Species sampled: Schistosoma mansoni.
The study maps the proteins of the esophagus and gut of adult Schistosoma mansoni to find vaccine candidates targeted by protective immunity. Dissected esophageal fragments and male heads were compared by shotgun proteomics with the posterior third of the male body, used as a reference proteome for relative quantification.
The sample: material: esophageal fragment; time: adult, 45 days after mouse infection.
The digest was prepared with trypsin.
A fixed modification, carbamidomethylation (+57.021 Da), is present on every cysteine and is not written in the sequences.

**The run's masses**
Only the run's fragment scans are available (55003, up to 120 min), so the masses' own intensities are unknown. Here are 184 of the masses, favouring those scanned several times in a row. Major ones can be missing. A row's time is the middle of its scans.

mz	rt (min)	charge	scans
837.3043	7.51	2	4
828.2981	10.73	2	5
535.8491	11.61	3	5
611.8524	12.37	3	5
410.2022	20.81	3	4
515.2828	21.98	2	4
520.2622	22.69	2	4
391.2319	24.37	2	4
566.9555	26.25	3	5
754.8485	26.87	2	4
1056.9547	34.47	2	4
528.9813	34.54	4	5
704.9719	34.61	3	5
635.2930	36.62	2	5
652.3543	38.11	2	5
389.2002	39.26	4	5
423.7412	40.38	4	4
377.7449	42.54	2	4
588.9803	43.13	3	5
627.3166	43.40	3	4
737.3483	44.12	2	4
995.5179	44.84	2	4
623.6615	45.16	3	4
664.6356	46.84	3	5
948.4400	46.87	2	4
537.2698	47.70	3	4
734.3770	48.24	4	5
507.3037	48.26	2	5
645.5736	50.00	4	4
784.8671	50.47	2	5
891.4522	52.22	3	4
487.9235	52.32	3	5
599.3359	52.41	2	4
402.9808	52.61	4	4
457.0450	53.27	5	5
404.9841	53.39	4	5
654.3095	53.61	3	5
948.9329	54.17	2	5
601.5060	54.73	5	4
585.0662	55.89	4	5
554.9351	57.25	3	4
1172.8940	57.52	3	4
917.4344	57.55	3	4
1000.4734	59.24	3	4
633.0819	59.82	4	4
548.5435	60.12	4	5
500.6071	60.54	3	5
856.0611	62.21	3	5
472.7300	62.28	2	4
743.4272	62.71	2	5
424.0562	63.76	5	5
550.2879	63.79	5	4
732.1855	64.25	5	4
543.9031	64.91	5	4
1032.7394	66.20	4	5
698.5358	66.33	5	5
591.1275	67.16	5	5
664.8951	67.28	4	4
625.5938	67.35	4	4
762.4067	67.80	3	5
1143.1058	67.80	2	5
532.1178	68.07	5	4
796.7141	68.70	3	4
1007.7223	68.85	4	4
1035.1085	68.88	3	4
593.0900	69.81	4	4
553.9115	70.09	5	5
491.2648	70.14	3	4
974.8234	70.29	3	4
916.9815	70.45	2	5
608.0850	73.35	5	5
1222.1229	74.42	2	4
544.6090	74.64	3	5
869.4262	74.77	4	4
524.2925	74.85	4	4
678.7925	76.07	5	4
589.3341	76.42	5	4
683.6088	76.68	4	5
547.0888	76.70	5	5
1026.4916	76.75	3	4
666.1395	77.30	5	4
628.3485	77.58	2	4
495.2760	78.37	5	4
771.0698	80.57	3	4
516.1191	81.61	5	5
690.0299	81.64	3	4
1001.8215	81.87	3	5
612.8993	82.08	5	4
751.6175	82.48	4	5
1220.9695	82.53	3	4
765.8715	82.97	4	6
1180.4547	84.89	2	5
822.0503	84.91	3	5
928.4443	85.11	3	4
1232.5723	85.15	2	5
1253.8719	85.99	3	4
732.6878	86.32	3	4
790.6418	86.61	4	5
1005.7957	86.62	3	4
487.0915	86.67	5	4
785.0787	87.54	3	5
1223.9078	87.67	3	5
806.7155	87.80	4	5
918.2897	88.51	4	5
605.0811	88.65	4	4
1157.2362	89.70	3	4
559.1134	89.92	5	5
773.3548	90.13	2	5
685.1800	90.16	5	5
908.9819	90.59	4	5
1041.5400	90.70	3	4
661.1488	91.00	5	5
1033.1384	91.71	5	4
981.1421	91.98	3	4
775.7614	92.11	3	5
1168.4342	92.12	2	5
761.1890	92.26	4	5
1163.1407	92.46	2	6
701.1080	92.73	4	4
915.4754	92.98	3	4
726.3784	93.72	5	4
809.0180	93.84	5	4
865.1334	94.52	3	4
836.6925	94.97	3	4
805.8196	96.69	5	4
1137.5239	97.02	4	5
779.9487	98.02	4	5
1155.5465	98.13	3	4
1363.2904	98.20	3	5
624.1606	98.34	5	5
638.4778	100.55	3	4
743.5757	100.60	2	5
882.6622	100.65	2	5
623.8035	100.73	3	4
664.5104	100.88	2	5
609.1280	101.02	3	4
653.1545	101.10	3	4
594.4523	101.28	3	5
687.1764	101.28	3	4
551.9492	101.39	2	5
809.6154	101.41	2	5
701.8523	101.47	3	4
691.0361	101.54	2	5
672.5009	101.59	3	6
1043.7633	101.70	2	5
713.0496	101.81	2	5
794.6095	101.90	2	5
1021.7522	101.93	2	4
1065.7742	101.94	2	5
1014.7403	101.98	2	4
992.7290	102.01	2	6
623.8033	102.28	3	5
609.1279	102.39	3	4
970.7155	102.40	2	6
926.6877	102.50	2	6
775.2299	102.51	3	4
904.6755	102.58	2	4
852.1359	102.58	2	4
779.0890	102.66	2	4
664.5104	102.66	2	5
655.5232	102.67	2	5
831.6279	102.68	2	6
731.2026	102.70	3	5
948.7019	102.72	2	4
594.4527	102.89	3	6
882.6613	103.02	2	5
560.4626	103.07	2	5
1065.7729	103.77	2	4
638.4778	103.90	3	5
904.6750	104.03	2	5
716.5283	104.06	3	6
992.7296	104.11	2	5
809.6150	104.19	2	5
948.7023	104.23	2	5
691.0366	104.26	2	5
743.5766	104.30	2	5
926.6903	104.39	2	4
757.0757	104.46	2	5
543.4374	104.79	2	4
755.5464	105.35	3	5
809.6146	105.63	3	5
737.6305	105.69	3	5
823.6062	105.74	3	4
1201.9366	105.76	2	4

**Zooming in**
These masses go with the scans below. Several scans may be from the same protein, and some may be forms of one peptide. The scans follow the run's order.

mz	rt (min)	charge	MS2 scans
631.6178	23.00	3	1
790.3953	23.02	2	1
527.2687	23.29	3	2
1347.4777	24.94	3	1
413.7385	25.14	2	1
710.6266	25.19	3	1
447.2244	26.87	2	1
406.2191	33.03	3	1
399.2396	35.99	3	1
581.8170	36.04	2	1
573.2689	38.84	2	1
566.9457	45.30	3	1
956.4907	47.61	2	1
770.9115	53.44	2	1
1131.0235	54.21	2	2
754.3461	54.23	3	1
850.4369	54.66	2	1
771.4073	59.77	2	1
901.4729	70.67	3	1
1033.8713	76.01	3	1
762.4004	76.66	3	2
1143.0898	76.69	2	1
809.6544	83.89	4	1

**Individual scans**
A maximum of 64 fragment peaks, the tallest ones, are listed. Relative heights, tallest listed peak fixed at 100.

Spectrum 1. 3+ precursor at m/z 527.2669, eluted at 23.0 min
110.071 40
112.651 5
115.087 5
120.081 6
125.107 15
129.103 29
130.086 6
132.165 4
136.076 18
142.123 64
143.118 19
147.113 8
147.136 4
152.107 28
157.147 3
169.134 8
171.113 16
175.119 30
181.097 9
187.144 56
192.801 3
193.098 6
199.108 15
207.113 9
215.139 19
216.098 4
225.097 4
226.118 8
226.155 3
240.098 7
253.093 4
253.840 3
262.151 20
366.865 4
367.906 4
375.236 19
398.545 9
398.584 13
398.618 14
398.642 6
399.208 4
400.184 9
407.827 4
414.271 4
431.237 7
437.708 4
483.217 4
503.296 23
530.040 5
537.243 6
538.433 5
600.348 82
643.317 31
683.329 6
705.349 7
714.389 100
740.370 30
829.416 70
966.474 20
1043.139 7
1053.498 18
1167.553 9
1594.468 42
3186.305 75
Proposed peptide: LTPTNSHDNPQISR (secure)
Assignments: 175.119 (y1), 262.151 (y2), 375.236 (y3), 503.296 (y4), 600.348 (y5), 714.389 (y6), 829.416 (y7), 966.474 (y8), 1053.498 (y9), 1167.553 (y10), 683.329 (y12(2+)), 215.139 (b2), 187.144 (a2), 171.113 (int TP-28), 181.097 (int TP-18), 199.108 (int TP), 216.098 (int TN), 225.097 (int SH), 226.118 (int PQ), 253.093 (int HD), 400.184 (int PTNS), 537.243 (int PTNSH), 110.071 (Imm-H)

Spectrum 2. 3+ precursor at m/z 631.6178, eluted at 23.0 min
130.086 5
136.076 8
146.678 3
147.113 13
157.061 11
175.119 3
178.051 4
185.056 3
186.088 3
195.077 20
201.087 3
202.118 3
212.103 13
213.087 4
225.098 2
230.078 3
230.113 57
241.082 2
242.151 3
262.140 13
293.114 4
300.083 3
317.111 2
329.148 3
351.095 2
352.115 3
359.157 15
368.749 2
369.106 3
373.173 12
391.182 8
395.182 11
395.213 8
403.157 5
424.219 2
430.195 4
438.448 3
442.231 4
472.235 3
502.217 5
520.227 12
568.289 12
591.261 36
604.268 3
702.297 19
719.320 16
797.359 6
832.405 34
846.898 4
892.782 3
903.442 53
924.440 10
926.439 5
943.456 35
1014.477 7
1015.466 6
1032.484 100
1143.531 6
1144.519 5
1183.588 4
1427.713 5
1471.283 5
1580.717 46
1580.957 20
Proposed peptide: SNDNYELNPNKNNNDK (probable)
Assignments: 147.113 (y1), 262.140 (y2), 604.268 (y5), 943.456 (y8), 472.235 (y8(2+)), 317.111 (b3), 130.086 (y1-17), 359.157 (y3-17), 926.439 (y8-17), 185.056 (b2-17), 300.083 (b3-17), 136.076 (Imm-Y)

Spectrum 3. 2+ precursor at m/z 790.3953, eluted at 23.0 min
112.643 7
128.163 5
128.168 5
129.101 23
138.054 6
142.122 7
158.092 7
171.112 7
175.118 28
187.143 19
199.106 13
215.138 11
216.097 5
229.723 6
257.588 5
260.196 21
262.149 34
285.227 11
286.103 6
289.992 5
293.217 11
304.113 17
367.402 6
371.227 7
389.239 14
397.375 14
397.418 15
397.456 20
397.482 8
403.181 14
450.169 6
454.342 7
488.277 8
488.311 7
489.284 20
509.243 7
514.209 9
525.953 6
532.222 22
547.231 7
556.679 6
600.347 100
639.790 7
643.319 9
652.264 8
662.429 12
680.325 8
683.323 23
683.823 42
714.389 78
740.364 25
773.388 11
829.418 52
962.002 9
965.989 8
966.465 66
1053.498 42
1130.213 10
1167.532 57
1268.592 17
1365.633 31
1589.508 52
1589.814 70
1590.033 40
Same neutral mass as scan 1, at another charge and at about the same time. Recurring here: that scan's y2, y5, y6, y7, y8, y9, y10 and y12(2+).
Proposed peptide: LTPTNSHDNPQISR (secure)
Assignments: 175.118 (y1), 262.149 (y2), 600.347 (y5), 714.389 (y6), 829.418 (y7), 966.465 (y8), 1053.498 (y9), 1167.532 (y10), 1268.592 (y11), 1365.633 (y12), 683.323 (y12(2+)), 215.138 (b2), 158.092 (y1-17), 187.143 (a2), 171.112 (int TP-28), 199.106 (int TP), 216.097 (int TN), 652.264 (int PTNSHD)

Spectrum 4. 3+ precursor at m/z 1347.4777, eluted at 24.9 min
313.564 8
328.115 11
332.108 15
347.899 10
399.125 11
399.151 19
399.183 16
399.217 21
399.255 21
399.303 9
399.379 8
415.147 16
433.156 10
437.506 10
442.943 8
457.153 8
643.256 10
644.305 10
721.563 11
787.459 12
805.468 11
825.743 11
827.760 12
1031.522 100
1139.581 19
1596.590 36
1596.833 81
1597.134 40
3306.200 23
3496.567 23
Proposed peptide: no peptide assigned

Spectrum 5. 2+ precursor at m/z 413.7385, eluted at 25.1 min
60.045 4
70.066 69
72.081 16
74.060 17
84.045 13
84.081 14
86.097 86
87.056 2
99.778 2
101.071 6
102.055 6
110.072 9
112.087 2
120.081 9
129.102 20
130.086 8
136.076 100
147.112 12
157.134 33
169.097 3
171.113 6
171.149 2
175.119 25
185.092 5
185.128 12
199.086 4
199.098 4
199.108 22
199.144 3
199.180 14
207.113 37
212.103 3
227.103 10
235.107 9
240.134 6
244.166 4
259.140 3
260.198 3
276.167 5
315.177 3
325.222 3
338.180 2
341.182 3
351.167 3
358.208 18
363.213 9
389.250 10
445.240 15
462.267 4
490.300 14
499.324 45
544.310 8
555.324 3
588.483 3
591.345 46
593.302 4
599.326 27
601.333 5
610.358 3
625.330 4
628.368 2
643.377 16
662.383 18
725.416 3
Proposed peptide: TPEPAALK (secure)
Assignments: 147.112 (y1), 260.198 (y2), 499.324 (y5), 628.368 (y6), 725.416 (y7), 363.213 (y7(2+)), 199.108 (b2), 129.102 (y1-18), 130.086 (y1-17), 610.358 (y6-18), 74.060 (a1), 171.113 (a2), 240.134 (int PAA), 70.066 (Imm-P), 84.045 (Imm-E-18), 84.081 (Imm-K-17), 86.097 (Imm-L/I), 102.055 (Imm-E)
Probably mixed in: YATTLTR, 2+, precursor 413.23. Ions: 175.119 (y1), 235.107 (b2), 276.167 (y2), 389.250 (y3), 490.300 (y4), 591.345 (y5), 662.383 (y6)

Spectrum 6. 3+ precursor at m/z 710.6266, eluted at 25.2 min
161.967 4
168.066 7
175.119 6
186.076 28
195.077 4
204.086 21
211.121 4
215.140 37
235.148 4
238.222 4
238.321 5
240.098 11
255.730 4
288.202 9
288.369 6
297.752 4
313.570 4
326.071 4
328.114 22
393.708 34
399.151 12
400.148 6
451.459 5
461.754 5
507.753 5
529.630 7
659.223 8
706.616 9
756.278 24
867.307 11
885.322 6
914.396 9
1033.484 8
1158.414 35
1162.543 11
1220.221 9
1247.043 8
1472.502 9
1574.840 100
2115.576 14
Proposed peptide: no reliable match

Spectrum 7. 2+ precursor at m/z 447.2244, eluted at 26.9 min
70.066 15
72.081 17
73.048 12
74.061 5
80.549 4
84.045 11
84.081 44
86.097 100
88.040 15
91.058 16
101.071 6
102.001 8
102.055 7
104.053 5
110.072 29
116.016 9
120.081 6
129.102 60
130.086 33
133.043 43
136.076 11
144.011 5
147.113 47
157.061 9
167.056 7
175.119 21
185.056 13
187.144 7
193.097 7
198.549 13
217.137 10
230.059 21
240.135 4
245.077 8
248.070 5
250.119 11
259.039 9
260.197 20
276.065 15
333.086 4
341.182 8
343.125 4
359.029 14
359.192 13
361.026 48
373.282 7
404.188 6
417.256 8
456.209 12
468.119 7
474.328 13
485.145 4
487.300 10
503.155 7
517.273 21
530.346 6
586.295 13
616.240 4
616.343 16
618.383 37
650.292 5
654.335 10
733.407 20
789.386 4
Proposed peptide: CDGSTLIK (secure)
Assignments: 147.113 (y1), 260.197 (y2), 373.282 (y3), 474.328 (y4), 618.383 (y6), 733.407 (y7), 276.065 (b2), 333.086 (b3), 129.102 (y1-18), 130.086 (y1-17), 503.155 (b5-18), 616.240 (b6-18), 133.043 (a1), 248.070 (a2), 359.192 (int GSTL), 74.061 (Imm-T), 84.081 (Imm-K-17), 86.097 (Imm-L/I), 88.040 (Imm-D)

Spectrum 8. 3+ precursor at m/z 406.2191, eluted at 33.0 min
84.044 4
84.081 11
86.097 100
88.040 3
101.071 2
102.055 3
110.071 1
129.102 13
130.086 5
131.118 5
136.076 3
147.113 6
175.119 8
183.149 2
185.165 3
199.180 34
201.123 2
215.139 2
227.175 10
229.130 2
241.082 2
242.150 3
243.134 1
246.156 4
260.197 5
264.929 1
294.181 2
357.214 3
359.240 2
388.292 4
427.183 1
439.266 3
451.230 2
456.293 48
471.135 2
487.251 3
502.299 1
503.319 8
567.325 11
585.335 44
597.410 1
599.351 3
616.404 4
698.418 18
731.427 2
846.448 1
Proposed peptide: LQEDDIDKLK (secure)
Assignments: 147.113 (y1), 260.197 (y2), 388.292 (y3), 503.319 (y4), 616.404 (y5), 731.427 (y6), 242.150 (b2), 129.102 (y1-18), 130.086 (y1-17), 357.214 (y6-18(2+)), 84.044 (Imm-E-18), 84.081 (Imm-K-17), 86.097 (Imm-L/I), 88.040 (Imm-D), 101.071 (Imm-Q), 102.055 (Imm-E)
Probably mixed in: IIEPIAR, 2+, precursor 406.26. Ions: 175.119 (y1), 227.175 (b2), 246.156 (y2), 359.240 (y3), 456.293 (y4), 585.335 (y5), 698.418 (y6)

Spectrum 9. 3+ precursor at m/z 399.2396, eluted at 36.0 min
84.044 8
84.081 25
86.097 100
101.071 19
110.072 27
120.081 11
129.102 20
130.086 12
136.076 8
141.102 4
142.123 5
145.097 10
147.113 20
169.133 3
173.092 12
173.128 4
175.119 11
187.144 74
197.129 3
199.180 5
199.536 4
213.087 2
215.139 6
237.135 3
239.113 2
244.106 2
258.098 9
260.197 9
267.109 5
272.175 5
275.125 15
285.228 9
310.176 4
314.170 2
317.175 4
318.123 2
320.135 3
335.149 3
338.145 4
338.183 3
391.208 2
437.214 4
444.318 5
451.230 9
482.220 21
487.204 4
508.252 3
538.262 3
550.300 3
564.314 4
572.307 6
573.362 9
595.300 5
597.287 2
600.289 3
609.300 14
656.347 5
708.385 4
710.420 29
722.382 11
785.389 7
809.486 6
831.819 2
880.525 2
Proposed peptide: TLTAVHEAILK (secure)
Assignments: 147.113 (y1), 260.197 (y2), 187.144 (y3(2+)), 444.318 (y4), 573.362 (y5), 710.420 (y6), 809.486 (y7), 880.525 (y8), 215.139 (b2), 129.102 (y1-18), 130.086 (y1-17), 197.129 (b2-18), 145.097 (int TA-28), 173.092 (int TA), 237.135 (int VH), 239.113 (int HE-28), 267.109 (int HE), 314.170 (int EAI), 320.135 (int HEA-18), 338.145 (int HEA), 437.214 (int AVHE), 451.230 (int HEAI), 84.044 (Imm-E-18), 84.081 (Imm-K-17), 86.097 (Imm-L/I), 110.072 (Imm-H)

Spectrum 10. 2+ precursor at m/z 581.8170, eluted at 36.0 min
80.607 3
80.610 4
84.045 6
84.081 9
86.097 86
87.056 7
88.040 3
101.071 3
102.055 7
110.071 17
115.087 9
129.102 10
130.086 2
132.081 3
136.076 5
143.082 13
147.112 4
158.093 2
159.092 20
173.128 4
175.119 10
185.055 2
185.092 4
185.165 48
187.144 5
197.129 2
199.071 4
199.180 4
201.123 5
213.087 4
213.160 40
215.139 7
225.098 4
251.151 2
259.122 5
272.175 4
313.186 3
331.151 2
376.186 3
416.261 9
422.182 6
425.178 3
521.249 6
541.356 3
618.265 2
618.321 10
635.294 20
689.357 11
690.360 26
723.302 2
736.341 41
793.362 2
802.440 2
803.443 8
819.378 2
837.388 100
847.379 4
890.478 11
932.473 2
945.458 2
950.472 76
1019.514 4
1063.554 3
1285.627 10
Proposed peptide: VLITTNVCSR (secure)
Assignments: 175.119 (y1), 422.182 (y3), 521.249 (y4), 635.294 (y5), 736.341 (y6), 837.388 (y7), 950.472 (y8), 1063.554 (y9), 213.160 (b2), 158.093 (y1-17), 618.265 (y5-17), 819.378 (y7-18), 185.165 (a2), 187.144 (int IT-28), 197.129 (int IT-18), 215.139 (int IT), 86.097 (Imm-L/I), 87.056 (Imm-N)
Probably mixed in: AAESLASDLQR, 2+, precursor 580.80. Ions: 143.082 (b2), 416.261 (y3), 618.321 (y5), 689.357 (y6), 802.440 (y7)

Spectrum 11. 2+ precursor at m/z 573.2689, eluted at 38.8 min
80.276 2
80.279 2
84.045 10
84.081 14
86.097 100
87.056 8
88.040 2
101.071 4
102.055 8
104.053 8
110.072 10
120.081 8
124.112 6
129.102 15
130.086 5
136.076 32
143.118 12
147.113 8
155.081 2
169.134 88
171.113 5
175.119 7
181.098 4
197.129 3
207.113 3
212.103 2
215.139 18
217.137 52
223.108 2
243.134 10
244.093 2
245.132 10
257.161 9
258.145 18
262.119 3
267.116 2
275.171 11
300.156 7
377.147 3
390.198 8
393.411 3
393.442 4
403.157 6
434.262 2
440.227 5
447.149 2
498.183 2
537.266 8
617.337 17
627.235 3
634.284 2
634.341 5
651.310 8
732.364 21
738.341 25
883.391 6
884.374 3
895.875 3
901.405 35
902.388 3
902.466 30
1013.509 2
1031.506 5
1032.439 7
Proposed peptide: LMYSNFDQK (secure)
Assignments: 147.113 (y1), 275.171 (y2), 390.198 (y3), 537.266 (y4), 651.310 (y5), 738.341 (y6), 901.405 (y7), 1032.439 (y8), 245.132 (b2), 129.102 (y1-18), 130.086 (y1-17), 257.161 (y2-18), 258.145 (y2-17), 634.284 (y5-17), 883.391 (y7-18), 884.374 (y7-17), 217.137 (a2), 244.093 (int DQ), 262.119 (int NF), 377.147 (int NFD), 84.045 (Imm-Q-17), 84.081 (Imm-K-17), 86.097 (Imm-L/I), 87.056 (Imm-N), 88.040 (Imm-D), 101.071 (Imm-Q), 104.053 (Imm-M), 120.081 (Imm-F), 136.076 (Imm-Y)

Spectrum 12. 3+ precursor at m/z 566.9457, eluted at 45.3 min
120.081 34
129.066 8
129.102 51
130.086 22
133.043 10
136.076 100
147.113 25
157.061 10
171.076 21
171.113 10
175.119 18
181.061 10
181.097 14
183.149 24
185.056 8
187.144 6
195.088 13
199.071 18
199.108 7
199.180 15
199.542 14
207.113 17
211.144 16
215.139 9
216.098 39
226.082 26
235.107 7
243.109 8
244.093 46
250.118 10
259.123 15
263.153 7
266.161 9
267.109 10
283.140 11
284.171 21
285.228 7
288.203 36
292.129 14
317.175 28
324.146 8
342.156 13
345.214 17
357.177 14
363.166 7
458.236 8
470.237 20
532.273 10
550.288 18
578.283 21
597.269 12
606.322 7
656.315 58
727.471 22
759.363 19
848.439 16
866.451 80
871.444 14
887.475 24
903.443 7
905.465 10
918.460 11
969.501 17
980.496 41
Proposed peptide: NEIAYQNPLWGEHK (secure)
Assignments: 147.113 (y1), 284.171 (y2), 207.113 (y3(2+)), 470.237 (y4), 656.315 (y5), 866.451 (y7), 980.496 (y8), 244.093 (b2), 357.177 (b3), 129.102 (y1-18), 130.086 (y1-17), 266.161 (y2-18), 848.439 (y7-18), 226.082 (b2-18), 216.098 (a2), 183.149 (int PL-28), 211.144 (int PL), 235.107 (int AY), 243.109 (int QN), 267.109 (int EH), 292.129 (int YQ), 363.166 (int AYQ), 136.076 (Imm-Y)

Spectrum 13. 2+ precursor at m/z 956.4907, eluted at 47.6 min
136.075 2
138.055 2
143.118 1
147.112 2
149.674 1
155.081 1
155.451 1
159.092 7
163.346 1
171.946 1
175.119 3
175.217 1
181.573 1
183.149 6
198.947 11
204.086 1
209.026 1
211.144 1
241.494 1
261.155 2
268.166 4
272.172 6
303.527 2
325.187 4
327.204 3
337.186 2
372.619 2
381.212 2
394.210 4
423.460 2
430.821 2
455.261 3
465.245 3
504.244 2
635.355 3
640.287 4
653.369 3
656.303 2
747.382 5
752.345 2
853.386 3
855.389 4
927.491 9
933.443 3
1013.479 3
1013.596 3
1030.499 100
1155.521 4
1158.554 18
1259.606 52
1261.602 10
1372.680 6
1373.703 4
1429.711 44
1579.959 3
Proposed peptide: GASGPIGLTQPGEICTTPR (probable)
Assignments: 175.119 (y1), 272.172 (y2), 747.382 (y6), 933.443 (y8), 1030.499 (y9), 1158.554 (y10), 1259.606 (y11), 1372.680 (y12), 1429.711 (y13), 1013.479 (y9-17), 465.245 (b6-18), 635.355 (b8-18), 155.081 (int GP), 183.149 (int PI-28), 211.144 (int PI), 268.166 (int GPI), 325.187 (int GPIG)

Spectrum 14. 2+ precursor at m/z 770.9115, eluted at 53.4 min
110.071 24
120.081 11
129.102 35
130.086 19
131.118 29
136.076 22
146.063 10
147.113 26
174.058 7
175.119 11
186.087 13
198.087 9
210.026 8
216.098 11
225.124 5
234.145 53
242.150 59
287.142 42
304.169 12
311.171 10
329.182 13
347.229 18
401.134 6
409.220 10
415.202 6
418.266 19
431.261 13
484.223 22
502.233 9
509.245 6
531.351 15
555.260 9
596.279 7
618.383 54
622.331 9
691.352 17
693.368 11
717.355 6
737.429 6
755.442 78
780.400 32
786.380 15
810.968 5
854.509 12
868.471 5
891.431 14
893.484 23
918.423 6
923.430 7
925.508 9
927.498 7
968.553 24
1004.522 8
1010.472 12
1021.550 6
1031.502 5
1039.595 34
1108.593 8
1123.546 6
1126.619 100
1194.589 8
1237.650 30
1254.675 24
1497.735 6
Proposed peptide: [+42.0106]-MLQSANVHSLALSK (secure)
Assignments: 147.113 (y1), 234.145 (y2), 347.229 (y3), 418.266 (y4), 531.351 (y5), 618.383 (y6), 755.442 (y7), 854.509 (y8), 968.553 (y9), 1039.595 (y10), 1126.619 (y11), 1254.675 (y12), 174.058 (b1), 287.142 (b2), 415.202 (b3), 502.233 (b4), 786.380 (b7), 1010.472 (b9), 1123.546 (b10), 1194.589 (b11), 129.102 (y1-18), 130.086 (y1-17), 737.429 (y7-18), 1237.650 (y12-17), 484.223 (b4-18), 555.260 (b5-18), 146.063 (a1), 186.087 (int AN), 198.087 (int QS-18), 216.098 (int QS), 242.150 (int LQ), 311.171 (int LQS-18), 329.182 (int LQS), 409.220 (int HSLA), 110.071 (Imm-H)

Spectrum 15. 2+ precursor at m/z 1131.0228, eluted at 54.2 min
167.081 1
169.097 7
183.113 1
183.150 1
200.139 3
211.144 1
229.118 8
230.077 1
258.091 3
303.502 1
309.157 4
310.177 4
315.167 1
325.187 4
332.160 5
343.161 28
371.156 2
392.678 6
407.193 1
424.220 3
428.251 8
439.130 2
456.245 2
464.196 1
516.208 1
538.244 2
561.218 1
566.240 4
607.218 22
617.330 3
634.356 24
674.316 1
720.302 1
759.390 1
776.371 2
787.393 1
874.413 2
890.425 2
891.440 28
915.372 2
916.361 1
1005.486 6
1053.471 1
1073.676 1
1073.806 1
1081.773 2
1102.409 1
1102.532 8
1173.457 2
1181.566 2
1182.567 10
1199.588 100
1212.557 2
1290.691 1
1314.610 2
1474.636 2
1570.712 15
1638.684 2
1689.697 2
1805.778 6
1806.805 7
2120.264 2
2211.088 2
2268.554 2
Proposed peptide: LDNLPAYCDPPNPCPLNYK (secure)
Assignments: 310.177 (y2), 424.220 (y3), 634.356 (y5), 891.440 (y7), 1005.486 (y8), 1102.532 (y9), 1199.588 (y10), 1314.610 (y11), 1474.636 (y12), 1805.778 (y15), 229.118 (b2), 343.161 (b3), 456.245 (b4), 787.393 (b7), 407.193 (y3-17), 617.330 (y5-17), 874.413 (y7-17), 1182.567 (y10-17), 315.167 (a3), 428.251 (a4), 169.097 (int PA), 183.150 (int LP-28), 211.144 (int LP), 230.077 (int DN), 258.091 (int PC), 309.157 (int PPN), 325.187 (int NLP), 332.160 (int PAY), 439.130 (int YCD), 566.240 (int PPNPC), 607.218 (int PAYCD)

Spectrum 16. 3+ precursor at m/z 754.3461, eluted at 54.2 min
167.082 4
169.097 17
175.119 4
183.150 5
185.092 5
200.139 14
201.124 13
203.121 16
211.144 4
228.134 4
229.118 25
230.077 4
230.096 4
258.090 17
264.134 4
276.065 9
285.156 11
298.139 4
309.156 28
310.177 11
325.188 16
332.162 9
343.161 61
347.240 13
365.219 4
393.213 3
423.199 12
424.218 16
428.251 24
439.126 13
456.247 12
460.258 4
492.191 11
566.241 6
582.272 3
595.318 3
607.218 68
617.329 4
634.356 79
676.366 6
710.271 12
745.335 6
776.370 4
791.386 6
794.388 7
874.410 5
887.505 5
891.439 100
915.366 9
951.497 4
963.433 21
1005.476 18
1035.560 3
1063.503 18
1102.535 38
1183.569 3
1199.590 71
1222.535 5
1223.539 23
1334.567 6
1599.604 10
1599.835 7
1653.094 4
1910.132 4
The same neutral mass as scan 15, in a different charge state and at about the same time. Recurring here: that scan's b4, y2, y3, y5, y7, y8, y9 and y10.
Proposed peptide: LDNLPAYCDPPNPCPLNYK (probable)
Assignments: 310.177 (y2), 424.218 (y3), 634.356 (y5), 794.388 (y6), 891.439 (y7), 1005.476 (y8), 1102.535 (y9), 1199.590 (y10), 229.118 (b2), 343.161 (b3), 456.247 (b4), 617.329 (y5-17), 874.410 (y7-17), 201.124 (a2), 428.251 (a4), 169.097 (int PA), 183.150 (int LP-28), 200.139 (int NL-28), 211.144 (int LP), 228.134 (int NL), 230.077 (int DN), 230.096 (int PC-28), 258.090 (int PC), 276.065 (int CD), 309.156 (int PPN), 325.188 (int NLP), 332.162 (int PAY), 439.126 (int YCD), 492.191 (int PAYC), 566.241 (int PPNPC), 582.272 (int PCPLN), 607.218 (int PAYCD), 745.335 (int PCPLNY)

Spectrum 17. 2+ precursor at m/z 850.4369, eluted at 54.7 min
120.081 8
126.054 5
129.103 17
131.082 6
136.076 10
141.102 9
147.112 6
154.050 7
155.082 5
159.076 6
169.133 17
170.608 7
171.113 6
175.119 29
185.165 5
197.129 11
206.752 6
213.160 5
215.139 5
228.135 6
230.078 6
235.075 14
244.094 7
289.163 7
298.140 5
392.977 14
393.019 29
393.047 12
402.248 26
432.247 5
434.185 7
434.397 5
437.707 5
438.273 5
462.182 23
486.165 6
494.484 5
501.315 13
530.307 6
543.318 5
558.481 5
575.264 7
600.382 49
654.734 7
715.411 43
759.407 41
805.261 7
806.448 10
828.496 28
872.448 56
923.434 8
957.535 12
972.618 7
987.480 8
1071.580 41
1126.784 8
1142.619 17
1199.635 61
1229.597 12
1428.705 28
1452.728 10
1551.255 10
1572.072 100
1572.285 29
Proposed peptide: SAINDGANEIDVVINR (secure)
Assignments: 175.119 (y1), 289.163 (y2), 402.248 (y3), 501.315 (y4), 600.382 (y5), 715.411 (y6), 828.496 (y7), 957.535 (y8), 1071.580 (y9), 1142.619 (y10), 1199.635 (y11), 1428.705 (y13), 159.076 (b2), 131.082 (a2), 244.094 (int DGA)

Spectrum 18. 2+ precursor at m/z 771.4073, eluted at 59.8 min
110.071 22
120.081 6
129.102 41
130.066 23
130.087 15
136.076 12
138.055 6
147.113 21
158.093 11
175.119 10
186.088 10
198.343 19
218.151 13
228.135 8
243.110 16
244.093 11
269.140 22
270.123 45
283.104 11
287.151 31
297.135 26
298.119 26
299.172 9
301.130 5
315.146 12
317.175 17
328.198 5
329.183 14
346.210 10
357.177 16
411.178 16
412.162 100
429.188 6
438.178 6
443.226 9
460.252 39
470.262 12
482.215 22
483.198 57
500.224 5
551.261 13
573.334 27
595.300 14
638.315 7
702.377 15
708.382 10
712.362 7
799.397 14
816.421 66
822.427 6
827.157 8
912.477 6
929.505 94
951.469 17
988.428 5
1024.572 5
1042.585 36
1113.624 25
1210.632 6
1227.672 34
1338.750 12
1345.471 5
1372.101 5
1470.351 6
Proposed peptide: QWNALLNEINQAK (secure)
Assignments: 147.113 (y1), 218.151 (y2), 346.210 (y3), 460.252 (y4), 573.334 (y5), 702.377 (y6), 816.421 (y7), 929.505 (y8), 1042.585 (y9), 1113.624 (y10), 1227.672 (y11), 315.146 (b2), 429.188 (b3), 500.224 (b4), 129.102 (y1-18), 130.087 (y1-17), 328.198 (y3-18), 329.183 (y3-17), 443.226 (y4-17), 799.397 (y7-17), 912.477 (y8-17), 1024.572 (y9-18), 1210.632 (y11-17), 297.135 (b2-18), 298.119 (b2-17), 411.178 (b3-18), 412.162 (b3-17), 482.215 (b4-18), 483.198 (b4-17), 595.300 (b5-18), 708.382 (b6-18), 822.427 (b7-18), 951.469 (b8-18), 287.151 (a2), 158.093 (int NA-28), 186.088 (int NA), 228.135 (int LN), 243.110 (int NQ), 244.093 (int NE), 299.172 (int NAL), 301.130 (int WN), 357.177 (int LNE), 470.262 (int LLNE)

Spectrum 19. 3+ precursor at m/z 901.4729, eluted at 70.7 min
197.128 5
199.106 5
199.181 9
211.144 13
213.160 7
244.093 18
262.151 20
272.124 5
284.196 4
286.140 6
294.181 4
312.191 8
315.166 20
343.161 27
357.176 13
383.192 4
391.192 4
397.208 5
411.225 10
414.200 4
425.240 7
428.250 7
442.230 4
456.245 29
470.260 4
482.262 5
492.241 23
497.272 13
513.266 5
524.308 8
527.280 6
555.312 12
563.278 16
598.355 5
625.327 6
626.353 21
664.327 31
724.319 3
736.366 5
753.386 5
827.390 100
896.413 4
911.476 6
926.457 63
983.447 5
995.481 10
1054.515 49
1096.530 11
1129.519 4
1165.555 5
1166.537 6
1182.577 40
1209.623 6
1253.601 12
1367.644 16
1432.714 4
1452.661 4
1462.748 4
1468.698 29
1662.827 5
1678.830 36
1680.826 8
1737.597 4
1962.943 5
Proposed peptide: AGDVIVAIDGLPITNAQQVYTATESR (secure)
Assignments: 262.151 (y2), 391.192 (y3), 492.241 (y4), 563.278 (y5), 664.327 (y6), 827.390 (y7), 414.200 (y7(2+)), 926.457 (y8), 1054.515 (y9), 1182.577 (y10), 1253.601 (y11), 1367.644 (y12), 1468.698 (y13), 1678.830 (y15), 244.093 (b3), 343.161 (b4), 456.245 (b5), 555.312 (b6), 626.353 (b7), 911.476 (b10), 1165.555 (y10-17), 315.166 (a4), 428.250 (a5), 598.355 (a7), 211.144 (int LP), 213.160 (int VI), 272.124 (int GDV), 284.196 (int IVA), 286.140 (int IDG), 294.181 (int PIT-18), 312.191 (int PIT), 357.176 (int AIDG), 383.192 (int DGLP), 497.272 (int PITNA), 625.327 (int PITNAQ)

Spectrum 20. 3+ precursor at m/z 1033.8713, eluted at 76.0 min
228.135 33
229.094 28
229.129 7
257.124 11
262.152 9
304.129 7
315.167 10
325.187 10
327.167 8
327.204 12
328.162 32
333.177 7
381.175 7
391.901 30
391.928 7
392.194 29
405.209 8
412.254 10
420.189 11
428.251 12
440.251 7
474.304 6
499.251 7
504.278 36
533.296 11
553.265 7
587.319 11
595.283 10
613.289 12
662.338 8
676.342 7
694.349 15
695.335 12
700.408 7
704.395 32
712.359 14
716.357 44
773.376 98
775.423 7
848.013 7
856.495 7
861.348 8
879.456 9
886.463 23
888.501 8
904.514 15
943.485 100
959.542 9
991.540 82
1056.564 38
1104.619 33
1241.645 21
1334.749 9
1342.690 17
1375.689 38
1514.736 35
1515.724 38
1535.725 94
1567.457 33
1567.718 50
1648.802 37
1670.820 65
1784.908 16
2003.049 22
Proposed peptide: NNVTTTVPGTALFLGVGDTGQLGLGPDVTER (probable)
Assignments: 405.209 (y3), 504.278 (y4), 716.357 (y6), 773.376 (y7), 886.463 (y8), 943.485 (y9), 1056.564 (y10), 1241.645 (y12), 1342.690 (y13), 1514.736 (y15), 1670.820 (y17), 229.094 (b2), 328.162 (b3), 613.289 (b6-18), 712.359 (b7-18), 228.135 (int GLG), 315.167 (int NVT), 325.187 (int GLGP), 327.167 (int PGTA), 327.204 (int LGVG), 412.254 (int QLGL), 440.251 (int PGTAL), 587.319 (int PGTALF)
Probably mixed in: GAGAYICGEETALIESLEGK, 2+, precursor 1034.50. Ions: 257.124 (b4), 333.177 (y3), 420.189 (b5), 533.296 (y5), 662.338 (y6), 775.423 (y7), 888.501 (y8), 959.542 (y9), 1375.689 (y13), 1535.725 (y14), 1648.802 (y15)

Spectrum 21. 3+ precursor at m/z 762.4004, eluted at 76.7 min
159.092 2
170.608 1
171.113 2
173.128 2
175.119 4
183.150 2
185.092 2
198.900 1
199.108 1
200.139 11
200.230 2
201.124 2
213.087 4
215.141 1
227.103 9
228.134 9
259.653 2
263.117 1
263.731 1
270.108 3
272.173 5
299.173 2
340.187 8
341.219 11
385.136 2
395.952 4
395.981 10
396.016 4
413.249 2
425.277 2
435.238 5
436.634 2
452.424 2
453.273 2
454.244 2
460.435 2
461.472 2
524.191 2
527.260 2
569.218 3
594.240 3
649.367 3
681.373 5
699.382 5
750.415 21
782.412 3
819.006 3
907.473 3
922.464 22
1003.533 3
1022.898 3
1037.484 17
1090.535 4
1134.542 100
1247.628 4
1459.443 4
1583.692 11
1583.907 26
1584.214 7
Proposed peptide: NLLWTAPELLPDGDTTIYPR (secure)
Assignments: 175.119 (y1), 272.173 (y2), 435.238 (y3), 649.367 (y5), 750.415 (y6), 922.464 (y8), 1037.484 (y9), 1134.542 (y10), 1247.628 (y11), 228.134 (b2), 341.219 (b3), 699.382 (b6), 681.373 (b6-18), 907.473 (b8-18), 200.139 (a2), 185.092 (int PD-28), 199.108 (int PE-28), 213.087 (int PD), 215.141 (int TI), 227.103 (int PE), 270.108 (int PDG), 340.187 (int PEL), 385.136 (int PDGD), 453.273 (int PELL), 159.092 (Imm-W)

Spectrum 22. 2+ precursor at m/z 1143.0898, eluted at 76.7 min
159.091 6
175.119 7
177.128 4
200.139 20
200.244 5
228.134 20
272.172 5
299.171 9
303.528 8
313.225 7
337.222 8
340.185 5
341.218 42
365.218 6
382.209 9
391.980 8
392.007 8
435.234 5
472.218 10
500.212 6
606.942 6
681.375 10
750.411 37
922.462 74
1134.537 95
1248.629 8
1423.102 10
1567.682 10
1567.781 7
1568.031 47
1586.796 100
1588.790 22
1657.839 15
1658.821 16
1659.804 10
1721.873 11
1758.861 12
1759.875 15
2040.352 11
Same neutral mass as scan 21, at another charge and at about the same time. The peaks in common include scan 21's b2, b3, y1, y2, y3, y6, y8 and y10.
Proposed peptide: NLLWTAPELLPDGDTTIYPR (secure)
Assignments: 175.119 (y1), 272.172 (y2), 435.234 (y3), 750.411 (y6), 922.462 (y8), 1134.537 (y10), 1586.796 (y14), 1657.839 (y15), 228.134 (b2), 341.218 (b3), 681.375 (b6-18), 200.139 (a2), 313.225 (a3), 340.185 (int PEL), 159.091 (Imm-W)

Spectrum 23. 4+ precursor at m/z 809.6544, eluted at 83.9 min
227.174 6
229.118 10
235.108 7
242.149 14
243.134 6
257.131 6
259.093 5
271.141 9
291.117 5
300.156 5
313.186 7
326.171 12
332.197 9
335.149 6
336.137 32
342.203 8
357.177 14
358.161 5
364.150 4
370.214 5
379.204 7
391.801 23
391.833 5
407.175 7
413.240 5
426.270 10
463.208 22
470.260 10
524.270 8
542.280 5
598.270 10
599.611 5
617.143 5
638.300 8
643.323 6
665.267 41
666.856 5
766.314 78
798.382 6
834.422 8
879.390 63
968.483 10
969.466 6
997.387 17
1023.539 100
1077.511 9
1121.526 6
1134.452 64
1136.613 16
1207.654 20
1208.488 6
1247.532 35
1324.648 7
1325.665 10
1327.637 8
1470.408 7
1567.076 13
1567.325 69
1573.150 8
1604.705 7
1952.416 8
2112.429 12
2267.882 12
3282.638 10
Proposed peptide: KPVTPLEEEIAQAIIDLQIHDDWSDTMK (probable)
Assignments: 379.204 (y3), 997.387 (y8), 1134.452 (y9), 1247.532 (y10), 426.270 (b4), 1023.539 (b9), 1136.613 (b10), 1207.654 (b11), 271.141 (int AQA), 313.186 (int IAQ), 342.203 (int IID), 357.177 (int DLQ), 413.240 (int AIID), 470.260 (int IDLQ), 598.270 (int PLEEE)

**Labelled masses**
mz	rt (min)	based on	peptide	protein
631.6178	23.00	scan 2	SNDNYELNPNKNNNDK	Neuroendocrine protein 7B2 (A0A3Q0KHK1)
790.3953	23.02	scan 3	LTPTNSHDNPQISR	Secretory carrier-associated membrane protein (G4VH48)
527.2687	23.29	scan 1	LTPTNSHDNPQISR	Secretory carrier-associated membrane protein (G4VH48)
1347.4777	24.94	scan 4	unknown	-
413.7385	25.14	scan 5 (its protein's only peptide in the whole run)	TPEPAALK	Spliceosome-associated protein, putative (A0A3Q0KK75) (rests on one peptide)
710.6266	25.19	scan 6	unknown	-
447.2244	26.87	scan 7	CDGSTLIK	40S ribosomal protein S7 (G4VDK2)
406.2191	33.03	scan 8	LQEDDIDKLK	Neuroendocrine protein 7B2 (A0A3Q0KHK1)
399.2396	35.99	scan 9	TLTAVHEAILK	40S ribosomal protein S7 (G4VDK2)
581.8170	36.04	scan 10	VLITTNVCSR	RNA helicase (A0A5K4FB34)
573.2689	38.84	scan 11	LMYSNFDQK	Neuroendocrine protein 7B2 (A0A3Q0KHK1)
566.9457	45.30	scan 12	NEIAYQNPLWGEHK	Neuroendocrine protein 7B2 (A0A3Q0KHK1)
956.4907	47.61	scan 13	GASGPIGLTQPGEICTTPR	Regulator of chromosome condensation, putative (G4LZG8)
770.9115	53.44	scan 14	[+42.0106]-MLQSANVHSLALSK	40S ribosomal protein S7 (G4VDK2)
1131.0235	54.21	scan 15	LDNLPAYCDPPNPCPLNYK	Neuroendocrine protein 7B2 (A0A3Q0KHK1)
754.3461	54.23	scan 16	LDNLPAYCDPPNPCPLNYK	Neuroendocrine protein 7B2 (A0A3Q0KHK1)
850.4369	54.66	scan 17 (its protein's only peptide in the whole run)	SAINDGANEIDVVINR	deoxyribose-phosphate aldolase (A0A3Q0KNP1) (rests on one peptide)
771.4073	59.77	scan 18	QWNALLNEINQAK	Neuroendocrine protein 7B2 (A0A3Q0KHK1)
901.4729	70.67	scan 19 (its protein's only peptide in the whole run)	AGDVIVAIDGLPITNAQQVYTATESR	Subfamily S1B unassigned peptidase (S01 family) (A0A3Q0KVE9) (rests on one peptide)
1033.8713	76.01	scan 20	NNVTTTVPGTALFLGVGDTGQLGLGPDVTER	Regulator of chromosome condensation, putative (G4LZG8)
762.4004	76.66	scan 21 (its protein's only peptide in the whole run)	NLLWTAPELLPDGDTTIYPR	Guanylate cyclase (A0A3Q0KNJ8) (rests on one peptide)
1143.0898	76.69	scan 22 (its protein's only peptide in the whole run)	NLLWTAPELLPDGDTTIYPR	Guanylate cyclase (A0A3Q0KNJ8) (rests on one peptide)
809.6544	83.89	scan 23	KPVTPLEEEIAQAIIDLQIHDDWSDTMK	40S ribosomal protein S7 (G4VDK2)

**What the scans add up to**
- Scans 2, 8, 11, 12, 15, 16 and 18: 6 peptides of Neuroendocrine protein 7B2 (A0A3Q0KHK1). These scans cover residues 84-96, 100-134, 146-159 and 203-221 of its 342 residues.
- Scans 7, 9, 14 and 23: 4 peptides of 40S ribosomal protein S7 (G4VDK2). These scans cover residues 1-14, 21-48, 127-137 and 154-161 of its 200 residues.
- Scans 13 and 20: 2 peptides of Regulator of chromosome condensation, putative (G4LZG8). These scans cover residues 64-94 and 217-235 of its 767 residues.